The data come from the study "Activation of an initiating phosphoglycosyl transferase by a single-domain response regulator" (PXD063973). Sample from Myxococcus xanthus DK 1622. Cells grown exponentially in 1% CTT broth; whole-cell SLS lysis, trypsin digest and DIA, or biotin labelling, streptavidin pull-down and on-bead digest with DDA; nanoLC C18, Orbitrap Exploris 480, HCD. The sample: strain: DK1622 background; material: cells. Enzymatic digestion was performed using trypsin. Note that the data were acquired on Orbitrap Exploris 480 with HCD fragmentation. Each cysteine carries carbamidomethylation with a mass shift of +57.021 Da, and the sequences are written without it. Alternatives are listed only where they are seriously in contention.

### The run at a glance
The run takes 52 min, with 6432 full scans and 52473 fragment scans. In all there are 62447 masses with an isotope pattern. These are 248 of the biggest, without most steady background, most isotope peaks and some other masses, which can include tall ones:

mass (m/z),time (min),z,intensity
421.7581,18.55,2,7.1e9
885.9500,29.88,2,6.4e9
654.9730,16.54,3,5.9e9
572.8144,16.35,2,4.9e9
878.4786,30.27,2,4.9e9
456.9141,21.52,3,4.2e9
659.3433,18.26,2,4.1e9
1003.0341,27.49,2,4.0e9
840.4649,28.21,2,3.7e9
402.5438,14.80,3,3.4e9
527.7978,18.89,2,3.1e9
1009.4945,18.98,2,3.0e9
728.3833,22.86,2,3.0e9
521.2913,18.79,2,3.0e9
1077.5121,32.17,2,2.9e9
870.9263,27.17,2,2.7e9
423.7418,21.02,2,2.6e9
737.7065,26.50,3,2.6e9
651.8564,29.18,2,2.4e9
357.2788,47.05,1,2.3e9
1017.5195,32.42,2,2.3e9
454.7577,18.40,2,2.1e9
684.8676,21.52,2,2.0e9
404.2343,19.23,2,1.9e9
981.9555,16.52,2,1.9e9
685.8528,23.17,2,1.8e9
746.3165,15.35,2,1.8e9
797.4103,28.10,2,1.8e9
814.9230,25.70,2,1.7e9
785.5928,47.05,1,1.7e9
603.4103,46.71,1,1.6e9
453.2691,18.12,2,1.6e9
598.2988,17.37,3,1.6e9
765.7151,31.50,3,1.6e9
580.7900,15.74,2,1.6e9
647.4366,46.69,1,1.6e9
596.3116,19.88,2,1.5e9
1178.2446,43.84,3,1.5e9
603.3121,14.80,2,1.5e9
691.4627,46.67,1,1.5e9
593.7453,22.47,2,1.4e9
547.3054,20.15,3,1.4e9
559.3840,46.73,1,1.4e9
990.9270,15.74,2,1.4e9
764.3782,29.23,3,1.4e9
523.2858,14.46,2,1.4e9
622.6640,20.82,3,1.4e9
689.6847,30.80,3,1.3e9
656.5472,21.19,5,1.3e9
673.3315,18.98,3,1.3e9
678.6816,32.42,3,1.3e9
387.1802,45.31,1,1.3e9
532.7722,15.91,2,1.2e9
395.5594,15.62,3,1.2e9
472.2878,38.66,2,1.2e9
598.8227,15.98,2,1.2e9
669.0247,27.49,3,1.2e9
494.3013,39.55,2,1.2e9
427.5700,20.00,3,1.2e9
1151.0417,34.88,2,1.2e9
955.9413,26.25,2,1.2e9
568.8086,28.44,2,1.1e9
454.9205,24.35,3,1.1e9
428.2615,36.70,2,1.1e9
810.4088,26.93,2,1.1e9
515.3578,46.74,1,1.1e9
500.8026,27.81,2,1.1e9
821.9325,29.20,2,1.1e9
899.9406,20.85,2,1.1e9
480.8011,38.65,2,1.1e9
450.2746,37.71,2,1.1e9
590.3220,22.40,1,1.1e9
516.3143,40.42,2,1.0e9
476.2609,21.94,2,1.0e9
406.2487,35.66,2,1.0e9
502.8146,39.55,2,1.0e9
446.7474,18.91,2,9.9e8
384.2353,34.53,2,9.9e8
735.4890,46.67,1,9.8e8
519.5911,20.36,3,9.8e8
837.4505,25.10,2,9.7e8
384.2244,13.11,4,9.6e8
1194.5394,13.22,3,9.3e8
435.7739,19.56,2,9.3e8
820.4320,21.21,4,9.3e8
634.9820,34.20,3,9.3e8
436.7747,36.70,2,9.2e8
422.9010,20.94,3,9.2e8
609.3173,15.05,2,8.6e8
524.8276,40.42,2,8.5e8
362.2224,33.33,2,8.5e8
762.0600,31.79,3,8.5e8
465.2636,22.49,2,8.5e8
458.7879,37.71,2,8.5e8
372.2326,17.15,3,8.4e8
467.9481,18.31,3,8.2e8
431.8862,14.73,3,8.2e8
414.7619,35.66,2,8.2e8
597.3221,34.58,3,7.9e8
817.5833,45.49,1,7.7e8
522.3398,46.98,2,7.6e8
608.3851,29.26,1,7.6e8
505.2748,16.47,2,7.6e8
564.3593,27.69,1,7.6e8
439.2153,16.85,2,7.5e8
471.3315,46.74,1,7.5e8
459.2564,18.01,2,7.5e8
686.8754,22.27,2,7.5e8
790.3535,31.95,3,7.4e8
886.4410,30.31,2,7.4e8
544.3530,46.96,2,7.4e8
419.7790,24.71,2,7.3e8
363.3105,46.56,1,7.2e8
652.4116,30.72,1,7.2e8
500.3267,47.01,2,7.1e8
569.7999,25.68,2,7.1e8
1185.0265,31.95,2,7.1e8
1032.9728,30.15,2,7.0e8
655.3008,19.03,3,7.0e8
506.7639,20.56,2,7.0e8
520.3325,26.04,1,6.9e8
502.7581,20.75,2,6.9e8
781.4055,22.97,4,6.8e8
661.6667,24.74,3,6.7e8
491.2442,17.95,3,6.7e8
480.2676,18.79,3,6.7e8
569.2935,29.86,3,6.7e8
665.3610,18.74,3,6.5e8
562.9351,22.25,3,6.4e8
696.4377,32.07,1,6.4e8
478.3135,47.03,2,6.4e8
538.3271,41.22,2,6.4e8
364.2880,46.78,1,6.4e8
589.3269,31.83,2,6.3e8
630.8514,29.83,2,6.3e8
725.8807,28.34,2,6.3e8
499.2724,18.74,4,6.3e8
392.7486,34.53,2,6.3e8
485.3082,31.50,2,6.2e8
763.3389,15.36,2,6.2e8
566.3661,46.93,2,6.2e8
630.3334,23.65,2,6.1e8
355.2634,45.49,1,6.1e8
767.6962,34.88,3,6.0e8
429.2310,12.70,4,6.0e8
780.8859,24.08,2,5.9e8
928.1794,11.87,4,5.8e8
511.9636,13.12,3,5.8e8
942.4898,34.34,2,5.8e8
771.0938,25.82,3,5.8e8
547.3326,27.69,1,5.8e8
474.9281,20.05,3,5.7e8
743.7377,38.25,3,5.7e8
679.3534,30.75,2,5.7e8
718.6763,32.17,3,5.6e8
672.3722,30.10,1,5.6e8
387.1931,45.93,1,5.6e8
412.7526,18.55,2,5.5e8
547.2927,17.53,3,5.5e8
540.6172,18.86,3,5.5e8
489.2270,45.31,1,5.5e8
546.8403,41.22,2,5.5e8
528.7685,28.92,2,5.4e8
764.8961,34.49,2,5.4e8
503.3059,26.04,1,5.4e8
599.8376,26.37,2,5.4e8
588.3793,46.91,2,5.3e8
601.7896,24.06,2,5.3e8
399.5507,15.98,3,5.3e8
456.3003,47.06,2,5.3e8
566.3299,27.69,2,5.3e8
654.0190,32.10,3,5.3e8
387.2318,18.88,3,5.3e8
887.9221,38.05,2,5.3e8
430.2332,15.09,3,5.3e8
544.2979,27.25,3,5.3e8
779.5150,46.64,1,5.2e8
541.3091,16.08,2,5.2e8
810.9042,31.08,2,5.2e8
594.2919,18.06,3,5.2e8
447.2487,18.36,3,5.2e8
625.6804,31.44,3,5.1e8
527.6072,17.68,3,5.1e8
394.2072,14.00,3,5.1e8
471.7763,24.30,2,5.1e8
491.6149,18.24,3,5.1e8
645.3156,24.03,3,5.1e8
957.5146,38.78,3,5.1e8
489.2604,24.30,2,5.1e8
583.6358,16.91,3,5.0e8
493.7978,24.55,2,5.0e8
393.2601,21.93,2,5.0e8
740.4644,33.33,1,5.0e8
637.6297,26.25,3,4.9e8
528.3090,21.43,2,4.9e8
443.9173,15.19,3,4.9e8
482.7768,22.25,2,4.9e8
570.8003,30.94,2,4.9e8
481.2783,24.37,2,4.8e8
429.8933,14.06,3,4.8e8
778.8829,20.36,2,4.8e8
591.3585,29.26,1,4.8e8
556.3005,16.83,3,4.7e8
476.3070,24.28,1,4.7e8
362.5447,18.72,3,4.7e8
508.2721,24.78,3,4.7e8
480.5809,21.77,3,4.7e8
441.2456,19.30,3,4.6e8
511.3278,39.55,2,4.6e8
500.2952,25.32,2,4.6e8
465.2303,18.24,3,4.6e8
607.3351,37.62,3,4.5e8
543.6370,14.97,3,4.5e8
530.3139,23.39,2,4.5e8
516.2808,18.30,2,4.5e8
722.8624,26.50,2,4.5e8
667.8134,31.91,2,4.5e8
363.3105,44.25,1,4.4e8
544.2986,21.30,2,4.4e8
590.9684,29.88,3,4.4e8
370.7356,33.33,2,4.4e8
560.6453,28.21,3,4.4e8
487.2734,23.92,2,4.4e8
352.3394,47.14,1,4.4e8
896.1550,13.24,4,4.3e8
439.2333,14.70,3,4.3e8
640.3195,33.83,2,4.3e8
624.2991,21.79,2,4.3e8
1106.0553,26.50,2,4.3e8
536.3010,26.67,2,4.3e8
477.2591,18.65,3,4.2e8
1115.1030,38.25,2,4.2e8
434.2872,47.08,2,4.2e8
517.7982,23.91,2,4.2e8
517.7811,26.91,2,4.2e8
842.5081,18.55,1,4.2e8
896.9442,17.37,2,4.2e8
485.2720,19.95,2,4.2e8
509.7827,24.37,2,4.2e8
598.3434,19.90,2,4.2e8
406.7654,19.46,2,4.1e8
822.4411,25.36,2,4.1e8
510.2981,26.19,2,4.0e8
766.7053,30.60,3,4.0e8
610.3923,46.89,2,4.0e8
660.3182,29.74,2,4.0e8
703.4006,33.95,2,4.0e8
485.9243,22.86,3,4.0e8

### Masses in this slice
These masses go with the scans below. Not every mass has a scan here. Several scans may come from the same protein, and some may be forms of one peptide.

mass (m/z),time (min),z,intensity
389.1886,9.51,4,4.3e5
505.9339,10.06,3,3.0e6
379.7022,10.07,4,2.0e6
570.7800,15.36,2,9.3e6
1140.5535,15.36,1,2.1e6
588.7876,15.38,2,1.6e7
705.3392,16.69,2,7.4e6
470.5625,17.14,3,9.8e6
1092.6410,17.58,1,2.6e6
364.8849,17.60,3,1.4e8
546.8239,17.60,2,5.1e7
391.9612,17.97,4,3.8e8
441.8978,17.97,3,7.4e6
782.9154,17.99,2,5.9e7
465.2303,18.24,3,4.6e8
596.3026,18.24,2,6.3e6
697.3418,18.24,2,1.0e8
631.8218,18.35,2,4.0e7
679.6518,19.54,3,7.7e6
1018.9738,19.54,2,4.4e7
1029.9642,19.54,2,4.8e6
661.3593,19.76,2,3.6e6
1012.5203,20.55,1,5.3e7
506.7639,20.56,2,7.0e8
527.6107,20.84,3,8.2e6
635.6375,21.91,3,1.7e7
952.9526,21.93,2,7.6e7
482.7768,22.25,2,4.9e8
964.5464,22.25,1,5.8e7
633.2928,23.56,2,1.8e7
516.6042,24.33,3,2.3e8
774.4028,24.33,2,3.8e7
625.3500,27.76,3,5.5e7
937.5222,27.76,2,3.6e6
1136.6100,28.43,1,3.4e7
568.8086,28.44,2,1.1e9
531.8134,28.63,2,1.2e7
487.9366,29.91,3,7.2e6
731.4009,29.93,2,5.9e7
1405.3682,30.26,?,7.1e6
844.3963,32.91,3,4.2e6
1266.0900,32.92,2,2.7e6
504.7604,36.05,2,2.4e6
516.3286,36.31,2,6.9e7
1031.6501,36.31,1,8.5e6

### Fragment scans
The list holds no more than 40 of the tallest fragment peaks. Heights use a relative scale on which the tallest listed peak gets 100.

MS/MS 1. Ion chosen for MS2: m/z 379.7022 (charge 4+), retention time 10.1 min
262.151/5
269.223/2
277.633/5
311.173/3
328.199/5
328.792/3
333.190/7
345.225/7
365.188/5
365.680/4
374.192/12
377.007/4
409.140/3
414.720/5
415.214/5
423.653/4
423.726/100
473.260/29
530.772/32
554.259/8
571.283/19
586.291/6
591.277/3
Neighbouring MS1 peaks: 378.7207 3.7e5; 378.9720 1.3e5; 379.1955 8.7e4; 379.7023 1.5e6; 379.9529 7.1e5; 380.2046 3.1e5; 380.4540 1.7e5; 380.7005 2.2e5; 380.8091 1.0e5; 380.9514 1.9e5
Putative peptide: KQAQDVVREEASR (confidence 0.99)
From: Small ribosomal subunit protein uS2 (rpsB, Q1D1H9)
Explained peaks: [(262.151, "y2"), (277.633, "b5-NH3^2"), (311.173, "b3-NH3"), (328.199, "b3"), (333.190, "y3"), (365.188, "y6-H2O^2"), (365.680, "y6-NH3^2"), (374.192, "y6^2"), (414.720, "y7-H2O^2"), (415.214, "y7-NH3^2"), (423.726, "y7^2"), (473.260, "y8^2"), (530.772, "y9^2"), (554.259, "b5-NH3"), (571.283, "b5"), (586.291, "y10-NH3^2"), (591.277, "y5")]

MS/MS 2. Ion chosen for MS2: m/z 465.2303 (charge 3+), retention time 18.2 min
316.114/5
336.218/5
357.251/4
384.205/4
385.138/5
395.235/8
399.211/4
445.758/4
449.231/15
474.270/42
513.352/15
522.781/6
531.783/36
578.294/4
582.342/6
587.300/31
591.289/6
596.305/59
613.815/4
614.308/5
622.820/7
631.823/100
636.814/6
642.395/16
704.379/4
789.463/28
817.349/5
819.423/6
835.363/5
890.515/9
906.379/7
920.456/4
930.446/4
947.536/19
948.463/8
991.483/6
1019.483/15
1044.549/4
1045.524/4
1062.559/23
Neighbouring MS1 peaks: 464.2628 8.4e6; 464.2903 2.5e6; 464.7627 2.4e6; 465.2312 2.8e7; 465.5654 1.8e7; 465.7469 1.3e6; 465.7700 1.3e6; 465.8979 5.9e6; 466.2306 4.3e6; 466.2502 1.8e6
Putative peptide: MAEDGTFERLPK (confidence 0.99)
From: Small ribosomal subunit protein uS2 (rpsB, Q1D1H9)
Explained peaks: [(316.114, "int(AED)"), (357.251, "y3"), (395.235, "y6^2"), (445.758, "y7^2"), (474.270, "y8^2"), (513.352, "y4"), (522.781, "y9-H2O^2"), (531.783, "y9^2"), (587.300, "y10-H2O^2"), (596.305, "y10^2"), (622.820, "y11-H2O^2"), (631.823, "y11^2"), (642.395, "y5"), (789.463, "y6"), (890.515, "y7"), (947.536, "y8"), (1044.549, "y9-H2O"), (1045.524, "y9-NH3"), (1062.559, "y9")]

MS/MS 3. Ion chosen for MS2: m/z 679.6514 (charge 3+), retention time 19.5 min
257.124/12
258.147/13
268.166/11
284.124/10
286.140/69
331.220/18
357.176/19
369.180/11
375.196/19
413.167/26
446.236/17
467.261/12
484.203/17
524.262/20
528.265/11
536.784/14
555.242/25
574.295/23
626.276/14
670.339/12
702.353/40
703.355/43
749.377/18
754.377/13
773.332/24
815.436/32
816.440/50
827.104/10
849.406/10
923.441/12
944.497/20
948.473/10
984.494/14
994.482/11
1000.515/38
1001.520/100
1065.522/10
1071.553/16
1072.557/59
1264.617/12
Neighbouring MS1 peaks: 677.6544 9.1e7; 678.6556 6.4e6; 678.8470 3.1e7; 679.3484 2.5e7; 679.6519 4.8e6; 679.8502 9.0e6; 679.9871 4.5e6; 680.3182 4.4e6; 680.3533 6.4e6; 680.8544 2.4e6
Putative peptide: GAAPVASAEPAAEAAPEGEAAAE (confidence 0.60)
From: Small ribosomal subunit protein uS2 (rpsB, Q1D1H9), if the peptide is right
Explained peaks: [(467.261, "b6"), (754.377, "b9"), (773.332, "y8"), (1264.617, "b15")]
Likely also present: DGLAGQLQQAEAR, charge 2, m/z 678.85; its peaks: b3 286.140, b4 357.176, y3 375.196, y4 446.236, y5 574.295, y6 702.353, y7 815.436, y9 1000.515, y10 1071.553

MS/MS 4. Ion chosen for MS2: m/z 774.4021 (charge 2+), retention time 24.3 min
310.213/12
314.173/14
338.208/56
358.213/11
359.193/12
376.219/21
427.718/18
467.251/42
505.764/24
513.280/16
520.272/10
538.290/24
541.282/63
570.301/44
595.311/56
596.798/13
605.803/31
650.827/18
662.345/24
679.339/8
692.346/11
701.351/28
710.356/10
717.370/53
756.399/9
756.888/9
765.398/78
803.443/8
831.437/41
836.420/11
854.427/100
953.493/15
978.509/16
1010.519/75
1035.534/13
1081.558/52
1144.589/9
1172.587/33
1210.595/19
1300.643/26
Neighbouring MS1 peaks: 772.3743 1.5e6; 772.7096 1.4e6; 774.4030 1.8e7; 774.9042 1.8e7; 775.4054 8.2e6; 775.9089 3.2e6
Putative peptide: (pyro)-QLLEAGVHFGHQTK (confidence 0.99)
From: Small ribosomal subunit protein uS2 (rpsB, Q1D1H9)
Explained peaks: [(310.213, "a3"), (314.173, "int(LEA)"), (338.208, "b3"), (358.213, "y3-H2O"), (359.193, "y3-NH3"), (376.219, "y3"), (427.718, "y7^2"), (467.251, "b4"), (505.764, "y9^2"), (513.280, "y4"), (538.290, "b5"), (541.282, "y10^2"), (570.301, "y5"), (595.311, "b6"), (596.798, "y11-H2O^2"), (605.803, "y11^2"), (650.827, "b12^2"), (662.345, "y12^2"), (692.346, "b13-H2O^2"), (701.351, "b13^2"), (717.370, "y6"), (765.398, "parent-H2O^2"), (803.443, "a8"), (831.437, "b8"), (836.420, "y7-H2O"), (854.427, "y7"), (953.493, "y8"), (978.509, "b9"), (1010.519, "y9"), (1035.534, "b10"), (1081.558, "y10"), (1144.589, "a11"), (1172.587, "b11"), (1210.595, "y11"), (1300.643, "b12")]

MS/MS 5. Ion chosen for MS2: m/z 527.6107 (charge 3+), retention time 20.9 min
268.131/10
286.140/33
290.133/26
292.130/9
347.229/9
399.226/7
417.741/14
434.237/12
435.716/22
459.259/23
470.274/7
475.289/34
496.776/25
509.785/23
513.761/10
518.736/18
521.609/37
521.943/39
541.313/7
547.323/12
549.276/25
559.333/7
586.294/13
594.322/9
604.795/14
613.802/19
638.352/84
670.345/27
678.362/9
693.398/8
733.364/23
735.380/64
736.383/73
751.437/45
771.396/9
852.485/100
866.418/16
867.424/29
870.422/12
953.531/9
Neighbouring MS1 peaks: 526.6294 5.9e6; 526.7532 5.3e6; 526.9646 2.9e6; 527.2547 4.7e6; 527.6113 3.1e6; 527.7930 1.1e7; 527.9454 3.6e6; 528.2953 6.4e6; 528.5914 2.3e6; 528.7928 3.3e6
Putative peptide: QLLEAGVHFGH(ox)QTK (confidence 0.70)
From: Small ribosomal subunit protein uS2 (rpsB, Q1D1H9), if the peptide is right
Explained peaks: [(435.716, "y7^2"), (513.761, "y9^2"), (521.609, "parent-H2O^3"), (521.943, "parent-NH3^3"), (549.276, "y10^2"), (586.294, "y5"), (594.322, "b6-H2O"), (604.795, "y11-H2O^2"), (613.802, "y11^2"), (670.345, "y12^2"), (693.398, "b7-H2O"), (733.364, "y6"), (870.422, "y7")]

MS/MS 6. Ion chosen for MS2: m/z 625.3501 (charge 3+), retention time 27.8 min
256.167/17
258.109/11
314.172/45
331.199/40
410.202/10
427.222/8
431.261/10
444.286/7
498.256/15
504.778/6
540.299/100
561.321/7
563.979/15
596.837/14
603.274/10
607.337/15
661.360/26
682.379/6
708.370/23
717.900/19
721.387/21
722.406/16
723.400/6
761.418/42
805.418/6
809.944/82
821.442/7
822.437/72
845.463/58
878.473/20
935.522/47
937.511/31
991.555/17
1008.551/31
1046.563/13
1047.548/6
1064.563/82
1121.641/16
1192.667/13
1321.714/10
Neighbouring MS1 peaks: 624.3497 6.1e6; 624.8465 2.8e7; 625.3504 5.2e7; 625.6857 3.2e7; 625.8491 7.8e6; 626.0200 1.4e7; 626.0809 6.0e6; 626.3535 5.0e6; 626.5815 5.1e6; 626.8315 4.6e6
Putative peptide: AIAPSIEALASQYKGQVK (confidence 0.99)
From: Thioredoxin (trx, Q1D902)
Explained peaks: [(256.167, "b3"), (314.172, "int(IEA)"), (427.222, "int(PSIE)"), (431.261, "y4"), (498.256, "int(PSIEA)"), (504.778, "y9^2"), (540.299, "y15^3"), (561.321, "y10^2"), (563.979, "y16^3"), (596.837, "y11^2"), (661.360, "y12^2"), (682.379, "b7"), (717.900, "y13^2"), (761.418, "y14^2"), (809.944, "y15^2"), (845.463, "y16^2"), (937.511, "y8"), (1008.551, "y9"), (1121.641, "y10"), (1192.667, "y11"), (1321.714, "y12")]

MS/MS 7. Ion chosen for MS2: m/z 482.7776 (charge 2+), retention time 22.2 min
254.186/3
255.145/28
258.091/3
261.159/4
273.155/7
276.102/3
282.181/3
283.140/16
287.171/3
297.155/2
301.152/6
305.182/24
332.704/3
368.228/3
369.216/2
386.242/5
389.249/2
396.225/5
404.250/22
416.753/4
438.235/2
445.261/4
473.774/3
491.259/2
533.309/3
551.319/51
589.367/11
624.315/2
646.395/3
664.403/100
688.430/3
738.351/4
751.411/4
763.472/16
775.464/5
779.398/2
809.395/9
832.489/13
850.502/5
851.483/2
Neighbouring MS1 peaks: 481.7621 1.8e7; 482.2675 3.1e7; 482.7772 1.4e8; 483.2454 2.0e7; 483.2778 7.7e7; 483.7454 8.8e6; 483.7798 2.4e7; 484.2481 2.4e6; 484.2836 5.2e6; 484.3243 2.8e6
Putative peptide: GGSVLFVGTK (confidence 0.99)
From: Small ribosomal subunit protein uS2 (rpsB, Q1D1H9)
Explained peaks: [(261.159, "int(LF)"), (273.155, "a4"), (283.140, "b4-H2O"), (287.171, "y3-H2O"), (301.152, "b4"), (305.182, "y3"), (332.704, "y6^2"), (386.242, "y4-H2O"), (396.225, "b5-H2O"), (404.250, "y4"), (416.753, "y8-H2O^2"), (445.261, "y9-H2O^2"), (473.774, "parent-H2O^2"), (533.309, "y5-H2O"), (551.319, "y5"), (646.395, "y6-H2O"), (664.403, "y6"), (763.472, "y7"), (832.489, "y8-H2O"), (850.502, "y8")]

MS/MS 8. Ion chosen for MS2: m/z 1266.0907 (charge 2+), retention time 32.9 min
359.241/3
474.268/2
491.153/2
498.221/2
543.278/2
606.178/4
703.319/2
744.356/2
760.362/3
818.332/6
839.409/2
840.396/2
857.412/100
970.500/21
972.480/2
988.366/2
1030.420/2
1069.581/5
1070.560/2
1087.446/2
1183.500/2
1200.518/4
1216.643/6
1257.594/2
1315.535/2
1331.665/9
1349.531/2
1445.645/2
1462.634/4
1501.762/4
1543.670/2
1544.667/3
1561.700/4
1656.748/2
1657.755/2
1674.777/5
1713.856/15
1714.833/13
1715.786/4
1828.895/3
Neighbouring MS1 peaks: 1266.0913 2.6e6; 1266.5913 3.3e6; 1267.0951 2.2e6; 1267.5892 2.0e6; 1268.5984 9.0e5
Putative peptide: LVDTNCDPDGIDFVIPGNDDAIR (confidence 0.99)
From: Small ribosomal subunit protein uS2 (rpsB, Q1D1H9)
Explained peaks: [(359.241, "y3"), (474.268, "y4"), (498.221, "int(PDGID)"), (543.278, "b5"), (703.319, "b6"), (760.362, "y7"), (818.332, "b7"), (839.409, "y8-H2O"), (840.396, "y8-NH3"), (857.412, "y8"), (970.500, "y9"), (1030.420, "b9"), (1069.581, "y10"), (1087.446, "b10"), (1183.500, "b11-NH3"), (1200.518, "b11"), (1216.643, "y11"), (1257.594, "parent-NH3^2"), (1315.535, "b12"), (1331.665, "y12"), (1462.634, "b13"), (1501.762, "y14"), (1543.670, "b14-H2O"), (1544.667, "b14-NH3"), (1561.700, "b14"), (1656.748, "b15-H2O"), (1657.755, "b15-NH3"), (1674.777, "b15"), (1713.856, "y16"), (1828.895, "y17")]

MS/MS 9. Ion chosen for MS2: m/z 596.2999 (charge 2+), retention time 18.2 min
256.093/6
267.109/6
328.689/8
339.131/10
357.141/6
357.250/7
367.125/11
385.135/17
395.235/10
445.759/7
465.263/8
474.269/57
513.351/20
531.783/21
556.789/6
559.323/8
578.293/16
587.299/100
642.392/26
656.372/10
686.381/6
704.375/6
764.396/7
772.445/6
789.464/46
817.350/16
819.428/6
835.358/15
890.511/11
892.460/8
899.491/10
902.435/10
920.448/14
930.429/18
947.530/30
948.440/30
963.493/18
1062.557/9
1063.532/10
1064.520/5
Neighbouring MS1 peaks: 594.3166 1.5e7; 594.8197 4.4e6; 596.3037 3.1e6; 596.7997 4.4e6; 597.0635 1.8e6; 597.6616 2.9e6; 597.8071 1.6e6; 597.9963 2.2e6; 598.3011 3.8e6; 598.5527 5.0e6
Against scan 2, this peptide measures about 202.08 Da lighter. The two peak together, so the shorter may have broken off the longer in the ion source. The peaks in common include scan 2's y6, y6^2, y7, y7^2, y8, y8^2, y9 and y9^2.
Putative peptide: EDGTFERLPK (confidence 0.90)
From: Small ribosomal subunit protein uS2 (rpsB, Q1D1H9)
Explained peaks: [(357.250, "y3"), (385.135, "b4-H2O"), (395.235, "y6^2"), (445.759, "y7^2"), (465.263, "y8-H2O^2"), (474.269, "y8^2"), (513.351, "y4"), (531.783, "y9^2"), (587.299, "parent-H2O^2"), (642.392, "y5"), (789.464, "y6"), (817.350, "b7-H2O"), (835.358, "b7"), (890.511, "y7"), (920.448, "a8"), (930.429, "b8-H2O"), (947.530, "y8"), (948.440, "b8"), (1062.557, "y9")]

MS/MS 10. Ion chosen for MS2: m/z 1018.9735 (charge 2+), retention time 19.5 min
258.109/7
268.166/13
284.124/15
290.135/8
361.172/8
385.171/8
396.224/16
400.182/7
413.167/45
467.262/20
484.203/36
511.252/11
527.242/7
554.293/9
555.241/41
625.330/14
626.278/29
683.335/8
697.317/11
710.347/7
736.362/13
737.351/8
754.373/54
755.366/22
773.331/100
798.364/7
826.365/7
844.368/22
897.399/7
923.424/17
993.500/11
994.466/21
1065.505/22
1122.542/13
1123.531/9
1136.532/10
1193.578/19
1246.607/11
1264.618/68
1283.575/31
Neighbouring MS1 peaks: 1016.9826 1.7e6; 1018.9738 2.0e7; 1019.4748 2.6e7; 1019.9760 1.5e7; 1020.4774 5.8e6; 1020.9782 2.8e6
Putative peptide: GAAPVASAEPAAEAAPEGEAAAE (confidence 0.99)
From: Small ribosomal subunit protein uS2 (rpsB, Q1D1H9)
Explained peaks: [(258.109, "int(GEA)"), (268.166, "int(APV)"), (284.124, "int(PEG)"), (290.135, "y3"), (361.172, "y4"), (385.171, "int(SAEP)"), (396.224, "b5"), (413.167, "int(PEGE)"), (467.262, "b6"), (484.203, "int(PEGEA)"), (511.252, "int(PAAEAA)"), (554.293, "b7"), (555.241, "int(PEGEAA)"), (625.330, "b8"), (736.362, "b9-H2O"), (754.373, "b9"), (773.331, "y8"), (826.365, "y9-H2O"), (844.368, "y9"), (897.399, "y10-H2O"), (993.500, "b12"), (1122.542, "b13"), (1193.578, "b14"), (1246.607, "b15-H2O"), (1264.618, "b15"), (1283.575, "y14")]

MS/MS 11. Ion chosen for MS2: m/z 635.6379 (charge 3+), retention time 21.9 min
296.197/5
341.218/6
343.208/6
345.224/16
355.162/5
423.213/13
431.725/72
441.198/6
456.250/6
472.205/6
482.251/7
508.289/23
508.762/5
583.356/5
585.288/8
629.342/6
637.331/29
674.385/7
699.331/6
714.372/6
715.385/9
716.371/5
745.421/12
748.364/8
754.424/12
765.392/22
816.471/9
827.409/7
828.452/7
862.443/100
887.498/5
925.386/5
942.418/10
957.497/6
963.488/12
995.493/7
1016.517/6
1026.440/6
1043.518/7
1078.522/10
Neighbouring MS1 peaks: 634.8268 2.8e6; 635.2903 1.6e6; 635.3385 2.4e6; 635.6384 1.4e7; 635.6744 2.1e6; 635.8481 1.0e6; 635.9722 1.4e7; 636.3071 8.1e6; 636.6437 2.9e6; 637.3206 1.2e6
Putative peptide: LNIDENQDTPQEYGIR (confidence 0.99)
From: Thioredoxin (trx, Q1D902)
Explained peaks: [(341.218, "b3"), (345.224, "y3"), (355.162, "int(PQE)"), (423.213, "y7-NH3^2"), (431.725, "y7^2"), (456.250, "b4"), (472.205, "int(NIDE)"), (482.251, "y8^2"), (508.289, "y4"), (585.288, "b5"), (637.331, "y5"), (699.331, "b6"), (748.364, "y6-NH3"), (765.392, "y6"), (862.443, "y7"), (925.386, "b8-NH3"), (942.418, "b8"), (963.488, "y8"), (1026.440, "b9-NH3"), (1078.522, "y9")]

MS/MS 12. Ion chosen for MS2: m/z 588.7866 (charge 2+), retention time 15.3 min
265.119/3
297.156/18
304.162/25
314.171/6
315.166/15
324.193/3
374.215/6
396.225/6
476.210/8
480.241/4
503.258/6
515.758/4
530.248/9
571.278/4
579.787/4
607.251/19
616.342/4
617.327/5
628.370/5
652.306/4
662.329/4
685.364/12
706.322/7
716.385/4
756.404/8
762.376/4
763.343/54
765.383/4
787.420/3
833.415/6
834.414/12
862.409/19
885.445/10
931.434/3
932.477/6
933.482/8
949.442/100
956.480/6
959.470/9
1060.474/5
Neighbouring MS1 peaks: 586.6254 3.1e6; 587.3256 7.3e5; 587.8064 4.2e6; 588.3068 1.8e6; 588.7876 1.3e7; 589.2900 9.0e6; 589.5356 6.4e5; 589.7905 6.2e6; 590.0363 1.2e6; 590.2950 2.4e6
Putative peptide: IAESCLEGAAR (confidence 0.90)
From: a variant or close relative of Small ribosomal subunit protein uS2 (rpsB, Q1D1H9)
Explained peaks: [(314.171, "b3"), (374.215, "y4"), (503.258, "y5"), (579.787, "parent-H2O^2"), (616.342, "y6")]

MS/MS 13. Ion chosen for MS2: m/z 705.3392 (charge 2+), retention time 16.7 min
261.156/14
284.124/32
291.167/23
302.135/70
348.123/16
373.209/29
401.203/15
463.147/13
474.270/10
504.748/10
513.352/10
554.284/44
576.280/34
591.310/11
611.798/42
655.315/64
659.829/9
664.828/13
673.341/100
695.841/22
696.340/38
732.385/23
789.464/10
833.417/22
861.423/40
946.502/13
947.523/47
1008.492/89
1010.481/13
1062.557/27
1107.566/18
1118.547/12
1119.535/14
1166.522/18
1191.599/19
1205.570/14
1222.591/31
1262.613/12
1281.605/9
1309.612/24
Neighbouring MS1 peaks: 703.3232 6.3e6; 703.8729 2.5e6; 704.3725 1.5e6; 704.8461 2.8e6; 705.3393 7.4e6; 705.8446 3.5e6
Against scan 2, this peptide measures about 15.99 Da heavier. The peaks in common include scan 2's y4, y6, y8, y8^2 and y9.
Putative peptide: M(ox)AEDGTFERLPK (confidence 0.99)
From: Small ribosomal subunit protein uS2 (rpsB, Q1D1H9)
Explained peaks: [(284.124, "b3-CH4SO"), (348.123, "b3"), (463.147, "b4"), (474.270, "y8^2"), (513.352, "y4"), (673.341, "parent-CH4SO^2"), (696.340, "parent-H2O^2"), (789.464, "y6"), (947.523, "y8"), (1062.557, "y9"), (1166.522, "b10"), (1191.599, "y10")]

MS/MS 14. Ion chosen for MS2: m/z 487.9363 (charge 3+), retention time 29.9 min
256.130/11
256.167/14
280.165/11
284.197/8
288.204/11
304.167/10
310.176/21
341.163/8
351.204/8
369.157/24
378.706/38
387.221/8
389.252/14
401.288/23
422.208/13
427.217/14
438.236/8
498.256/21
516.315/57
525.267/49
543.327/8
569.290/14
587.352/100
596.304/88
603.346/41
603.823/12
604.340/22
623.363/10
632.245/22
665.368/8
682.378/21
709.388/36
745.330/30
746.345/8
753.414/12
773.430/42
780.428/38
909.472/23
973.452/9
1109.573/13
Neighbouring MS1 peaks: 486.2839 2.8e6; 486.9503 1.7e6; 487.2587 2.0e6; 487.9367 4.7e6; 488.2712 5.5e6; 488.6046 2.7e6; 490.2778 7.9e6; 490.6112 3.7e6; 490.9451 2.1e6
Compared with scan 6, the neutral mass is about 412.24 Da lighter. Shared peaks include that scan's b3 and b7. Moved by the same mass: that scan's y8 to 525.267 (y4 here), y9 to 596.304 (y5 here), y10 to 709.388 (y6 here), y11 to 780.428 (y7 here), y12 to 909.472 (y8 here).
Putative peptide: AIAPSIEALASQYK (confidence 0.99)
From: Thioredoxin (trx, Q1D902)
Explained peaks: [(256.130, "int(APS)"), (256.167, "b3"), (310.176, "y2"), (427.217, "int(PSIE)"), (438.236, "y3"), (498.256, "int(PSIEA)"), (525.267, "y4"), (596.304, "y5"), (603.823, "y11^2"), (682.378, "b7"), (709.388, "y6"), (753.414, "b8"), (780.428, "y7"), (909.472, "y8")]
Likely also present: MNRDDLLDVLTR, charge 3, m/z 487.59; its peaks: y3 389.252, y5 603.346, b5 632.245, b6 745.330

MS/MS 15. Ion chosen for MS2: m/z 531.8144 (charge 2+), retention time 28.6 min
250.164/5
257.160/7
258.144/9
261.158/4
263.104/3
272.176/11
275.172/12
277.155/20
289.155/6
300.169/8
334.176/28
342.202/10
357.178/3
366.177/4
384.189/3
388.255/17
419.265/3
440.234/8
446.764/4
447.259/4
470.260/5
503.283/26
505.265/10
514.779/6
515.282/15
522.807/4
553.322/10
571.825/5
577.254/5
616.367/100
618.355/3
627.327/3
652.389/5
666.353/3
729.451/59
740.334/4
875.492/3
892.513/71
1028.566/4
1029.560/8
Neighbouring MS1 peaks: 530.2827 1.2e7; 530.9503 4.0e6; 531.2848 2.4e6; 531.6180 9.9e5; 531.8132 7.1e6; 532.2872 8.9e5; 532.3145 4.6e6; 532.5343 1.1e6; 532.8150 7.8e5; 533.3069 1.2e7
Putative peptide: GIYIIDLQK (confidence 0.99)
From: Small ribosomal subunit protein uS2 (rpsB, Q1D1H9)
Explained peaks: [(257.160, "y2-H2O"), (258.144, "y2-NH3"), (275.172, "y2"), (277.155, "int(IY)"), (334.176, "b3"), (342.202, "int(IID)"), (357.178, "int(DLQ)"), (388.255, "y3"), (419.265, "a4"), (446.764, "y7^2"), (447.259, "b4"), (470.260, "int(IDLQ)"), (503.283, "y4"), (505.265, "int(YIID)"), (522.807, "parent-H2O^2"), (616.367, "y5"), (729.451, "y6"), (875.492, "y7-NH3"), (892.513, "y7")]

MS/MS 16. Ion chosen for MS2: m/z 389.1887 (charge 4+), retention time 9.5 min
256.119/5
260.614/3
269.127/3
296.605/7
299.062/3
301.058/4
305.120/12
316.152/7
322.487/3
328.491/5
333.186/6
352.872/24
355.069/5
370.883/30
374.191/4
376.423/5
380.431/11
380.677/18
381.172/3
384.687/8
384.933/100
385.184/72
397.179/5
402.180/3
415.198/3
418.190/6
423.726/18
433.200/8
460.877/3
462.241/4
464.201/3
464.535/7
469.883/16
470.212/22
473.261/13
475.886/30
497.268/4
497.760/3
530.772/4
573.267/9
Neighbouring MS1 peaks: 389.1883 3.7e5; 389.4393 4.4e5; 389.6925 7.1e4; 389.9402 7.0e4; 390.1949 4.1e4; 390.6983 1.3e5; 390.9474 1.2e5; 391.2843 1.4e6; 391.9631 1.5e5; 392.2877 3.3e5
Relative to scan 1, this peptide measures about 37.95 Da heavier. Recurring here: that scan's y3, y6^2, y7^2 and y8^2.
Putative peptide: KQAQDVVREEASR, carrying a calcium ion in place of two protons (+37.947 Da) at an undetermined site (confidence 0.90)
From: Small ribosomal subunit protein uS2 (rpsB, Q1D1H9)
Explained peaks: [(296.605, "b5-NH3^2"), (305.120, "b5^2"), (333.186, "y3"), (374.191, "y6^2"), (384.687, "parent-H2O^4"), (384.933, "parent-NH3^4"), (385.184, "parent-NH3^4 iso1"), (423.726, "y7^2"), (433.200, "y11^3"), (473.261, "y8^2"), (475.886, "y12^3"), (573.267, "y5-H2O")]

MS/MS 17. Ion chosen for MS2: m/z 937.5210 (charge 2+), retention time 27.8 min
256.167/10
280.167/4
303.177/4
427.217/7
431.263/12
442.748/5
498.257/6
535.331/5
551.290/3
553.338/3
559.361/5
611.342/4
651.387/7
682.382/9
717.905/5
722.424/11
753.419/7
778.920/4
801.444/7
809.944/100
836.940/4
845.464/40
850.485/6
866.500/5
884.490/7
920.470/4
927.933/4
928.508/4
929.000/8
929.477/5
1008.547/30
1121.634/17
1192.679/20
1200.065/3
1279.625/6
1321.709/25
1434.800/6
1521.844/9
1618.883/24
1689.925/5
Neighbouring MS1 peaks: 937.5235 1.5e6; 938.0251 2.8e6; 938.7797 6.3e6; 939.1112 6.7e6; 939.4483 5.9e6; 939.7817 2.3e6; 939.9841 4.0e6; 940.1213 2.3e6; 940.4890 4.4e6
The same neutral mass as scan 6, in a different charge state and at about the same time. Shared peaks include scan 6's y4, y9, y10, y11, y12, y13^2, y15^2 and y16^2.
Putative peptide: AIAPSIEALASQYKGQVK (confidence 0.99)
From: Thioredoxin (trx, Q1D902)
Explained peaks: [(256.167, "b3"), (427.217, "int(PSIE)"), (431.263, "y4"), (498.257, "int(PSIEA)"), (535.331, "b6-H2O"), (553.338, "b6"), (559.361, "y5"), (611.342, "int(PSIEAL)"), (682.382, "b7"), (717.905, "y13^2"), (722.424, "y6"), (753.419, "b8"), (801.444, "y15-NH3^2"), (809.944, "y15^2"), (836.940, "y16-NH3^2"), (845.464, "y16^2"), (850.485, "y7"), (866.500, "b9"), (928.508, "parent-H2O^2"), (929.000, "parent-NH3^2"), (1008.547, "y9"), (1121.634, "y10"), (1192.679, "y11"), (1321.709, "y12"), (1434.800, "y13"), (1521.844, "y14"), (1618.883, "y15"), (1689.925, "y16")]

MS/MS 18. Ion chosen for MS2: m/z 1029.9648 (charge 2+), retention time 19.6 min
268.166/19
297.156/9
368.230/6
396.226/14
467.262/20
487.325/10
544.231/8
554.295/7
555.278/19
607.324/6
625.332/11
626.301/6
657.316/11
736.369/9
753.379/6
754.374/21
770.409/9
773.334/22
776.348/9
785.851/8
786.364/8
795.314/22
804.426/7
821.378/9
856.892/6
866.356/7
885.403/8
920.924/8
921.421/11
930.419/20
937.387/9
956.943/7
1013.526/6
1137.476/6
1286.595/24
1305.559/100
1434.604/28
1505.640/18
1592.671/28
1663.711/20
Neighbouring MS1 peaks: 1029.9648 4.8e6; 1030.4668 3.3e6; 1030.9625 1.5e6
Putative peptide: unassigned

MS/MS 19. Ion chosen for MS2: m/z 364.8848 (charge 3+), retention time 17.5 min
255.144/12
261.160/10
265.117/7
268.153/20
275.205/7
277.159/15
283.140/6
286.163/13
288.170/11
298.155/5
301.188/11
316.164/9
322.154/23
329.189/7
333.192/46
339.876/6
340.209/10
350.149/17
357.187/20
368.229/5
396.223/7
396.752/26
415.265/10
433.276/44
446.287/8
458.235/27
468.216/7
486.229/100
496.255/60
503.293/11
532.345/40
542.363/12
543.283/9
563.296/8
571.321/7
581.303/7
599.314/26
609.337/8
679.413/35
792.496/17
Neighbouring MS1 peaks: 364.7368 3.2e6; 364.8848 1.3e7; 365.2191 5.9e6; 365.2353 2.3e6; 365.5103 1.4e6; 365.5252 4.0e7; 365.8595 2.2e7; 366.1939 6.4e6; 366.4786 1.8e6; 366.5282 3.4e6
Relative to scan 7, the neutral mass is about 128.09 Da heavier. Moved by the same mass, divided by the ion's charge: that scan's y3 to 433.276 (y4 here), y4 to 532.345 (y5 here), y5 to 679.413 (y6 here), y6 to 792.496 (y7 here), y6^2 to 396.752 (y7^2 here).
Putative peptide: GGSVLFVGTKK (confidence 0.99)
From: Small ribosomal subunit protein uS2 (rpsB, Q1D1H9)
Explained peaks: [(275.205, "y2"), (283.140, "b4-H2O"), (340.209, "y6^2"), (396.223, "b5-H2O"), (396.752, "y7^2"), (415.265, "y4-H2O"), (433.276, "y4"), (446.287, "y8^2"), (532.345, "y5"), (679.413, "y6"), (792.496, "y7")]

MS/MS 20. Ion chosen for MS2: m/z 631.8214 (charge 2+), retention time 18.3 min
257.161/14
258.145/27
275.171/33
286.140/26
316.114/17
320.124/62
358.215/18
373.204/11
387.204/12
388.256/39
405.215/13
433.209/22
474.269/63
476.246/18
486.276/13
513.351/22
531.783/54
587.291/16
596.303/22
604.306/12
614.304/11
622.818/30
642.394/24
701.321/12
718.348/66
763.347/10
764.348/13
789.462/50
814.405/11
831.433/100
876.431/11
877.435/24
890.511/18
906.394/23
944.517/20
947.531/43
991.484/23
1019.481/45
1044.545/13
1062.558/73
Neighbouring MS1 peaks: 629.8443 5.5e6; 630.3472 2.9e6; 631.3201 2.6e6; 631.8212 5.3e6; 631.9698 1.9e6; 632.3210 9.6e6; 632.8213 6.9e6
Relative to scan 9, the neutral mass is about 71.04 Da heavier. Recurring here: scan 9's y4, y5, y6, y7, y8, y8^2, y9 and y9^2. Shifted by that mass: scan 9's b7 to 906.394 (b8 here), b8 to 1019.481 (b9 here).
Putative peptide: AEDGTFERLPK (confidence 0.99)
From: Small ribosomal subunit protein uS2 (rpsB, Q1D1H9)
Explained peaks: [(316.114, "b3"), (474.269, "y8^2"), (513.351, "y4"), (531.783, "y9^2"), (596.303, "y10^2"), (622.818, "parent-H2O^2"), (642.394, "y5"), (789.462, "y6"), (890.511, "y7"), (906.394, "b8"), (947.531, "y8"), (991.484, "a9"), (1019.481, "b9"), (1044.545, "y9-H2O"), (1062.558, "y9")]

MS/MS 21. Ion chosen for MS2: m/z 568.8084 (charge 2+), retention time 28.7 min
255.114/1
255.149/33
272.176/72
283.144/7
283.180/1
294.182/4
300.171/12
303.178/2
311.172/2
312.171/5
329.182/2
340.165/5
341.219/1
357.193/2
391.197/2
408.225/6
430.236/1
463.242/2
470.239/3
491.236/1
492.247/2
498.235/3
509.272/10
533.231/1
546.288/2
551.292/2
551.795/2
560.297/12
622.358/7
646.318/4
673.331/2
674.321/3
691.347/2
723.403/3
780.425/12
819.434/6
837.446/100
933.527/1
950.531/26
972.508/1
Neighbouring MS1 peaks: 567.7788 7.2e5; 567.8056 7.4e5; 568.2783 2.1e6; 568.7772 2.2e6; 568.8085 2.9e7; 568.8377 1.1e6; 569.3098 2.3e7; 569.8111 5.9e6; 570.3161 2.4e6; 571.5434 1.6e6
Putative peptide: WLGGTLTNFK (confidence 0.99)
From: Small ribosomal subunit protein uS2 (rpsB, Q1D1H9)
Explained peaks: [(272.176, "a2"), (294.182, "y2"), (300.171, "b2"), (311.172, "int(LTN-H2O)"), (329.182, "int(LTN)"), (357.193, "b3"), (391.197, "y3-NH3"), (408.225, "y3"), (492.247, "y4-NH3"), (509.272, "y4"), (560.297, "parent-NH3^2"), (622.358, "y5"), (723.403, "y6"), (780.425, "y7"), (819.434, "y8-H2O"), (837.446, "y8"), (950.531, "y9")]

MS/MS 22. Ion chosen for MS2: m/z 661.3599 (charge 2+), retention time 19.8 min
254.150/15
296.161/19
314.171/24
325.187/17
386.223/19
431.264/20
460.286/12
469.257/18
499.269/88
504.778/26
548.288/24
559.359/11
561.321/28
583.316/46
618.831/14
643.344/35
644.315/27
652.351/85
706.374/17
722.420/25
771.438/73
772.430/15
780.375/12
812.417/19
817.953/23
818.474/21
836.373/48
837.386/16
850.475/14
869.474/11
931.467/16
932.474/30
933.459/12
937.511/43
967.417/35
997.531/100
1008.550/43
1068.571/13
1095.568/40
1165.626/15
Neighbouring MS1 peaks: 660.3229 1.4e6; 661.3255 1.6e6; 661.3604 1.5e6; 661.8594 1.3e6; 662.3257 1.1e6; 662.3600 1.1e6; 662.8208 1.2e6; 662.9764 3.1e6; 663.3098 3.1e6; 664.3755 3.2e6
Compared with scan 17, the neutral mass is about 552.32 Da lighter. Recurring here: scan 17's y4, y5, y6, y7 and y9. Shifted by that mass: that scan's b9 to 314.171 (b3 here).
Putative peptide: EALASQYKGQVK (confidence 0.99)
From: Thioredoxin (trx, Q1D902)
Explained peaks: [(296.161, "b3-H2O"), (314.171, "b3"), (431.264, "y4"), (469.257, "y8^2"), (504.778, "y9^2"), (559.359, "y5"), (561.321, "y10^2"), (652.351, "parent-H2O^2"), (722.420, "y6"), (850.475, "y7"), (937.511, "y8"), (1008.550, "y9")]

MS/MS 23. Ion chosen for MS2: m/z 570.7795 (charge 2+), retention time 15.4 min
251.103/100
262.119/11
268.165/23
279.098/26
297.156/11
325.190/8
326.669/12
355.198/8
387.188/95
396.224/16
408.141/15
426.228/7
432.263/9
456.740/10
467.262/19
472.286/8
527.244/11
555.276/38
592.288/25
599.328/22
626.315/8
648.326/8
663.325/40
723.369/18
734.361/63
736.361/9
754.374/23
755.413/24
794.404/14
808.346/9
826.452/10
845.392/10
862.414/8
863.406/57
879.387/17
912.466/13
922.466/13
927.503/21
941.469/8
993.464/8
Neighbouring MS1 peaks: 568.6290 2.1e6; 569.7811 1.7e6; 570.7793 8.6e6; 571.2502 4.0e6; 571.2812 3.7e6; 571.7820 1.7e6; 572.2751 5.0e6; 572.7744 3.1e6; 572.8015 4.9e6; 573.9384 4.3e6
Compared with scan 10, the neutral mass is about 896.39 Da lighter. Shared peaks include scan 10's b5, b6 and b9. Moved by the same mass: scan 10's y14 to 387.188 (y4 here).
Putative peptide: GAAPVASAEPAAE (confidence 0.99)
From: Small ribosomal subunit protein uS2 (rpsB, Q1D1H9)
Explained peaks: [(268.165, "int(APV)"), (297.156, "b4"), (355.198, "int(PVAS)"), (387.188, "y4"), (396.224, "b5"), (467.262, "b6"), (555.276, "int(PVASAE)"), (736.361, "b9-H2O"), (754.374, "b9"), (922.466, "b11")]

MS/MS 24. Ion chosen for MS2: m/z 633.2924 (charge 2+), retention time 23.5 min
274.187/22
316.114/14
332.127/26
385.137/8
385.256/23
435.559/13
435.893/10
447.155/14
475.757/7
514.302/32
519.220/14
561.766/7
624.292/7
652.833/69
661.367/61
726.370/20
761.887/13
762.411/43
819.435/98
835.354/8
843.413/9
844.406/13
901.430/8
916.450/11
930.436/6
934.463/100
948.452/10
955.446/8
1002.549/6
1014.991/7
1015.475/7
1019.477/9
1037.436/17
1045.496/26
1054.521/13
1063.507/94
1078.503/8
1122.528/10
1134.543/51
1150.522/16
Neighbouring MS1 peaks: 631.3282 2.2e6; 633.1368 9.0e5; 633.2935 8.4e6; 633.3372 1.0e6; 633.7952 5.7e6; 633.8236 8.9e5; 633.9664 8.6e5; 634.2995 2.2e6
Against scan 2, the neutral mass is about 128.10 Da lighter. Moved by the same mass: that scan's y4 to 385.256 (y3 here), y5 to 514.302 (y4 here), y6 to 661.367 (y5 here), y7 to 762.411 (y6 here), y8 to 819.435 (y7 here).
Putative peptide: MAEDGTFERLP (confidence 0.99)
From: Small ribosomal subunit protein uS2 (rpsB, Q1D1H9)
Explained peaks: [(316.114, "int(AED)"), (332.127, "b3"), (385.256, "y3"), (447.155, "b4"), (514.302, "y4"), (519.220, "b9^2"), (624.292, "parent-H2O^2"), (661.367, "y5"), (762.411, "y6"), (819.435, "y7"), (916.450, "y8-H2O"), (934.463, "y8"), (1037.436, "b9"), (1045.496, "y9-H2O"), (1063.507, "y9"), (1122.528, "a10"), (1134.543, "y10"), (1150.522, "b10")]

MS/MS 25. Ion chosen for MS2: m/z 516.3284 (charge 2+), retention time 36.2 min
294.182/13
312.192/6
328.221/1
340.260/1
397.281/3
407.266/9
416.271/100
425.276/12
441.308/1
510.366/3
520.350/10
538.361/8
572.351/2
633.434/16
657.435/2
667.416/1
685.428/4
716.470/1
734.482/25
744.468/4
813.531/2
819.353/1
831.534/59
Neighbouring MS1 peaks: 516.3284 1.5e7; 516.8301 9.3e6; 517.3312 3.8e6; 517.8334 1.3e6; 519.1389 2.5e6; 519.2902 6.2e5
Putative peptide: SIPTLLLFK (confidence 0.99)
From: Thioredoxin (trx, Q1D902)
Explained peaks: [(294.182, "y2"), (312.192, "int(IPT)"), (328.221, "int(TLL)"), (340.260, "int(LLL)"), (407.266, "y3"), (416.271, "y7^2"), (425.276, "int(IPTL)"), (441.308, "int(TLLL)"), (520.350, "y4"), (538.361, "int(PTLLL)"), (633.434, "y5"), (685.428, "int(PTLLLF)"), (716.470, "y6-H2O"), (734.482, "y6"), (813.531, "y7-H2O"), (831.534, "y7")]

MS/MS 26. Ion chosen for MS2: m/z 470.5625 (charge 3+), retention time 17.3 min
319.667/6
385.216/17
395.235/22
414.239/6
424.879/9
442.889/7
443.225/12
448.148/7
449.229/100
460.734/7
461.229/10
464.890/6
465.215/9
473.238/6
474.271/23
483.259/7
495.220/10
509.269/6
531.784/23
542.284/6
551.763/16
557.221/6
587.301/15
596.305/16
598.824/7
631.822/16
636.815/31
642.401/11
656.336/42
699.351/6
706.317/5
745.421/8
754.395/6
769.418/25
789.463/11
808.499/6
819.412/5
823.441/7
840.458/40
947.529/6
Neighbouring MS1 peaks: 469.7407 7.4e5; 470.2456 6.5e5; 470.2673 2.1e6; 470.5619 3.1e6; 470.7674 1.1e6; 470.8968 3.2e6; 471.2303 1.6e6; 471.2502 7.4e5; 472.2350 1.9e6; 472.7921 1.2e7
The same neutral mass as scan 13, in a different charge state. Recurring here: scan 13's y6, y8 and y8^2.
Putative peptide: M(ox)AEDGTFERLPK (confidence 0.99)
From: Small ribosomal subunit protein uS2 (rpsB, Q1D1H9)
Explained peaks: [(395.235, "y6^2"), (449.229, "parent-CH4SO^3"), (464.890, "parent-NH3^3"), (474.271, "y8^2"), (531.784, "y9^2"), (557.221, "b6-CH4SO"), (587.301, "y10-H2O^2"), (596.305, "y10^2"), (631.822, "y11^2"), (642.401, "y5"), (789.463, "y6"), (947.529, "y8")]

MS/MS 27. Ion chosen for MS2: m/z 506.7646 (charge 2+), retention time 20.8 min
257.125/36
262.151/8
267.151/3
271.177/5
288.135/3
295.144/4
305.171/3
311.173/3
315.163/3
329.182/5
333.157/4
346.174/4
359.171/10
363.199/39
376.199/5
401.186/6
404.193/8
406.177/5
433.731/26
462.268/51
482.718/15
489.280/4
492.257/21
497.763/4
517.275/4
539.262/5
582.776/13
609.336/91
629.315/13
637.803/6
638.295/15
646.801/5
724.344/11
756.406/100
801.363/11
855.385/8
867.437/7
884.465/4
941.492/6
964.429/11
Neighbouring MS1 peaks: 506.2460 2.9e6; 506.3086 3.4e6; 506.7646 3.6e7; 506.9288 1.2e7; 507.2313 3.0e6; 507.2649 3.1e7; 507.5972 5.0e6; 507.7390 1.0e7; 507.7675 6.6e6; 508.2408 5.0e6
Putative peptide: AGQFFVTSR (confidence 0.99)
From: Small ribosomal subunit protein uS2 (rpsB, Q1D1H9)
Explained peaks: [(257.125, "b3"), (262.151, "y2"), (267.151, "int(FF-CO)"), (295.144, "int(FF)"), (305.171, "y5^2"), (333.157, "int(GQF)"), (346.174, "y3-NH3"), (363.199, "y3"), (376.199, "a4"), (404.193, "b4"), (433.731, "y7-H2O^2"), (462.268, "y4"), (497.763, "parent-H2O^2"), (609.336, "y5"), (756.406, "y6"), (867.437, "y7-NH3"), (884.465, "y7"), (941.492, "y8")]
Likely also present: LLQSLYGDHPYGR, charge 3, m/z 506.93; its peaks: y4 492.257, y5 629.315, y7 801.363, y8 964.429

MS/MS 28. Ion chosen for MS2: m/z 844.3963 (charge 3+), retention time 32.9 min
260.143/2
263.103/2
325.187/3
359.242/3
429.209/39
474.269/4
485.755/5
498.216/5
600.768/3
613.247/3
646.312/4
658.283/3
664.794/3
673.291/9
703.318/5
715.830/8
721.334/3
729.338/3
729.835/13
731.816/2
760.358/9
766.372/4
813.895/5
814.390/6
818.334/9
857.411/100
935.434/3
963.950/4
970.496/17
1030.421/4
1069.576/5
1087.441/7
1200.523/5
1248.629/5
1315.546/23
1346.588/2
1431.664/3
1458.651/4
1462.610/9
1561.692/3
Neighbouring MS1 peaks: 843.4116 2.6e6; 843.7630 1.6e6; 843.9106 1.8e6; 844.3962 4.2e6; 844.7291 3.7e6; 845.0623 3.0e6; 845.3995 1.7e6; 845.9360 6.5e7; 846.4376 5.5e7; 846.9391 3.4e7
Same neutral mass as scan 8, at another charge and at about the same time. The peaks in common include scan 8's b13, b14, y3, y4, y7, y8, y9 and y10.
Putative peptide: LVDTNCDPDGIDFVIPGNDDAIR (confidence 0.99)
From: Small ribosomal subunit protein uS2 (rpsB, Q1D1H9)
Explained peaks: [(263.103, "int(DF)"), (359.242, "y3"), (429.209, "y8^2"), (474.269, "y4"), (485.755, "y9^2"), (703.318, "b6"), (760.358, "y7"), (818.334, "b7"), (857.411, "y8"), (970.496, "y9"), (1030.421, "b9"), (1069.576, "y10"), (1087.441, "b10"), (1200.523, "b11"), (1315.546, "b12"), (1462.610, "b13"), (1561.692, "b14")]

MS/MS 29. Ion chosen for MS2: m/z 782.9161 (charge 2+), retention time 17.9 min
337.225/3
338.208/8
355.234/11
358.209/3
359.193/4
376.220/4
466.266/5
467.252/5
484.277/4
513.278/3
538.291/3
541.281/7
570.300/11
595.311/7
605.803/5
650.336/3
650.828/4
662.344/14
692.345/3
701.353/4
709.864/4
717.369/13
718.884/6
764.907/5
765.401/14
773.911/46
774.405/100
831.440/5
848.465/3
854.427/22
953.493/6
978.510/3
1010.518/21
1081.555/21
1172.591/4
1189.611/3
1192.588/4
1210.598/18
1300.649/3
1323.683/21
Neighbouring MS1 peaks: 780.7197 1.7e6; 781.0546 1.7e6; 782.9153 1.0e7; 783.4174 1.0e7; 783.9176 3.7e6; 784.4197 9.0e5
Against scan 4, this peptide measures about 17.03 Da heavier. Recurring here: scan 4's y7, y8, y9, y10, y10^2, y11, y11^2 and y12^2. Shifted by that mass, divided by the ion's charge: that scan's b3 to 355.234, b4 to 484.277, b8 to 848.465, b11 to 1189.611, b13^2 to 709.864.
Putative peptide: QLLEAGVHFGHQTK (confidence 0.99)
From: Small ribosomal subunit protein uS2 (rpsB, Q1D1H9)
Explained peaks: [(337.225, "b3-H2O"), (338.208, "b3-NH3"), (355.234, "b3"), (358.209, "y3-H2O"), (359.193, "y3-NH3"), (376.220, "y3"), (466.266, "b4-H2O"), (467.252, "b4-NH3"), (484.277, "b4"), (513.278, "y4"), (538.291, "b5-NH3"), (541.281, "y10^2"), (570.300, "y5"), (595.311, "b11^2"), (605.803, "y11^2"), (650.336, "b12-H2O^2"), (650.828, "b12-NH3^2"), (662.344, "y12^2"), (701.353, "b13-NH3^2"), (709.864, "b13^2"), (717.369, "y6"), (718.884, "y13^2"), (773.911, "parent-H2O^2"), (774.405, "parent-NH3^2"), (831.440, "b8-NH3"), (848.465, "b8"), (854.427, "y7"), (953.493, "y8"), (978.510, "b9-NH3"), (1010.518, "y9"), (1081.555, "y10"), (1172.591, "b11-NH3"), (1189.611, "b11"), (1192.588, "y11-H2O"), (1210.598, "y11"), (1300.649, "b12-NH3"), (1323.683, "y12")]

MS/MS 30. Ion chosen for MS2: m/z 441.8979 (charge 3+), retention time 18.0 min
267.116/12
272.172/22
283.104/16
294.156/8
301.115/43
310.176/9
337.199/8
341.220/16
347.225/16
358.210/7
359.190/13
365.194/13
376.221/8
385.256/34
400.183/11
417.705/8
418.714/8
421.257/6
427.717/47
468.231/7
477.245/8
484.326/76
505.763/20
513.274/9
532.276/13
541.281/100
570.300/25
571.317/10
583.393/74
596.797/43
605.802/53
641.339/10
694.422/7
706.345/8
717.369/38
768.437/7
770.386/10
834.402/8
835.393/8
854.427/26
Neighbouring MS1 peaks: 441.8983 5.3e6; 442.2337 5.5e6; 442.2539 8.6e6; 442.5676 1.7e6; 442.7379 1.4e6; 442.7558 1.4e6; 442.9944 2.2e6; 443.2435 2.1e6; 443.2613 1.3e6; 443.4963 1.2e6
Against scan 29, the neutral mass is about 241.15 Da lighter. The two peak together, so the shorter may have broken off the longer in the ion source. The peaks in common include that scan's y3, y4, y5, y6, y7, y10^2 and y11^2.
Putative peptide: LEAGVHFGHQTK (confidence 0.99)
From: Small ribosomal subunit protein uS2 (rpsB, Q1D1H9)
Explained peaks: [(294.156, "int(GVH)"), (358.210, "y3-H2O"), (359.190, "y6^2"), (365.194, "int(AGVH)"), (376.221, "y3"), (418.714, "y7-H2O^2"), (427.717, "y7^2"), (505.763, "y9^2"), (513.274, "y4"), (532.276, "y10-H2O^2"), (541.281, "y10^2"), (570.300, "y5"), (596.797, "y11-H2O^2"), (605.802, "y11^2"), (717.369, "y6"), (854.427, "y7")]

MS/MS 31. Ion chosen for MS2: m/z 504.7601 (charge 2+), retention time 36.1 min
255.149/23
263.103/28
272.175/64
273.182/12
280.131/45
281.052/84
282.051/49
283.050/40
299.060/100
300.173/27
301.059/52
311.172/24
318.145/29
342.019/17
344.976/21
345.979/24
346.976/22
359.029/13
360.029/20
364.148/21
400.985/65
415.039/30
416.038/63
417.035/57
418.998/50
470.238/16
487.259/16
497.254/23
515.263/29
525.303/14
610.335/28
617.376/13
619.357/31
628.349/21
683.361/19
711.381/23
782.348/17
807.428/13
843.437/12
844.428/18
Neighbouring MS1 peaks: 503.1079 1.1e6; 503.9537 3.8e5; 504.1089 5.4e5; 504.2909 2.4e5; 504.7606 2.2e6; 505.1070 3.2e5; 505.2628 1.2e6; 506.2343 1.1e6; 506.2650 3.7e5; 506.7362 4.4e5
Putative peptide: WLGGTLTNF (confidence 0.99)
From: Small ribosomal subunit protein uS2 (rpsB, Q1D1H9)
Explained peaks: [(263.103, "y2-NH3"), (272.175, "a2"), (280.131, "y2"), (300.173, "b2"), (364.148, "y3-NH3"), (497.254, "b5-H2O"), (515.263, "b5"), (610.335, "b6-H2O"), (628.349, "b6"), (711.381, "b7-H2O"), (843.437, "b8")]

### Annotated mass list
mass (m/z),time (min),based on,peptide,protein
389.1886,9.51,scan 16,"KQAQDVVREEASR plus a calcium ion in place of two protons (+37.947 Da), site not determined",rpsB
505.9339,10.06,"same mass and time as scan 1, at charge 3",KQAQDVVREEASR,rpsB
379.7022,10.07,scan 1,KQAQDVVREEASR,rpsB
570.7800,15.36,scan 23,GAAPVASAEPAAE,rpsB
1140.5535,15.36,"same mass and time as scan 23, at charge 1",GAAPVASAEPAAE,rpsB
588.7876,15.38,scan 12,IAESCLEGAAR,a variant or close relative of rpsB
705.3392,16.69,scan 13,M(ox)AEDGTFERLPK,rpsB
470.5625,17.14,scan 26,M(ox)AEDGTFERLPK,rpsB
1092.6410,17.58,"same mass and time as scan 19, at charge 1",GGSVLFVGTKK,rpsB
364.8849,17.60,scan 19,GGSVLFVGTKK,rpsB
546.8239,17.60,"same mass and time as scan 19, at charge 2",GGSVLFVGTKK,rpsB
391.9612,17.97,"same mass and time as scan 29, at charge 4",QLLEAGVHFGHQTK,rpsB
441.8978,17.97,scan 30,LEAGVHFGHQTK,rpsB
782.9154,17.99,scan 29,QLLEAGVHFGHQTK,rpsB
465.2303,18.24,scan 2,MAEDGTFERLPK,rpsB
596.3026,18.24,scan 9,EDGTFERLPK,rpsB
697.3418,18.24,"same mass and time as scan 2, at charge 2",MAEDGTFERLPK,rpsB
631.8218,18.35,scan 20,AEDGTFERLPK,rpsB
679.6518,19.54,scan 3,GAAPVASAEPAAEAAPEGEAAAE (uncertain),"rpsB, if the peptide is right"
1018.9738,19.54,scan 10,GAAPVASAEPAAEAAPEGEAAAE,rpsB
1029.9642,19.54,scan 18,no label,-
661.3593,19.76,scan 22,EALASQYKGQVK,trx
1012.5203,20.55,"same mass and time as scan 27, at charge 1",AGQFFVTSR,rpsB
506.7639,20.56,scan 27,AGQFFVTSR,rpsB
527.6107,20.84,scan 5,QLLEAGVHFGH(ox)QTK (uncertain),"rpsB, if the peptide is right"
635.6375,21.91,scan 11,LNIDENQDTPQEYGIR,trx
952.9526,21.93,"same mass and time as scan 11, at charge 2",LNIDENQDTPQEYGIR,trx
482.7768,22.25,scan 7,GGSVLFVGTK,rpsB
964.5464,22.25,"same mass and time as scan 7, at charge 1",GGSVLFVGTK,rpsB
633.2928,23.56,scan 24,MAEDGTFERLP,rpsB
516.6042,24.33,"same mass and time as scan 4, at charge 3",(pyro)-QLLEAGVHFGHQTK,rpsB
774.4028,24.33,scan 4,(pyro)-QLLEAGVHFGHQTK,rpsB
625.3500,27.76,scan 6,AIAPSIEALASQYKGQVK,trx
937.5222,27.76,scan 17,AIAPSIEALASQYKGQVK,trx
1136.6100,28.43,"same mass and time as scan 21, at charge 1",WLGGTLTNFK,rpsB
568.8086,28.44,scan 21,WLGGTLTNFK,rpsB
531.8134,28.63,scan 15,GIYIIDLQK,rpsB
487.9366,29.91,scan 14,AIAPSIEALASQYK,trx
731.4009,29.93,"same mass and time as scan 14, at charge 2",AIAPSIEALASQYK,trx
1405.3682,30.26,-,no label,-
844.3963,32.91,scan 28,LVDTNCDPDGIDFVIPGNDDAIR,rpsB
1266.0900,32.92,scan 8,LVDTNCDPDGIDFVIPGNDDAIR,rpsB
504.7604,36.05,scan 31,WLGGTLTNF,rpsB
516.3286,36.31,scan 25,SIPTLLLFK,trx
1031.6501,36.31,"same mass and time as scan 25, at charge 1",SIPTLLLFK,trx

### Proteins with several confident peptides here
- Scans 1, 2, 4, 7, 8, 9, 10, 12, 13, 15, 16, 19, 20, 21, 23, 24, 26, 27, 28, 29, 30 and 31: 17 peptides of Small ribosomal subunit protein uS2 (rpsB, Q1D1H9) or of its close relatives. Scans 3 and 5 may belong here too.
- Scans 6, 11, 14, 17, 22 and 25: 5 peptides of Thioredoxin (trx, Q1D902). These scans cover residues 39-56 and 60-84 of its 110 residues.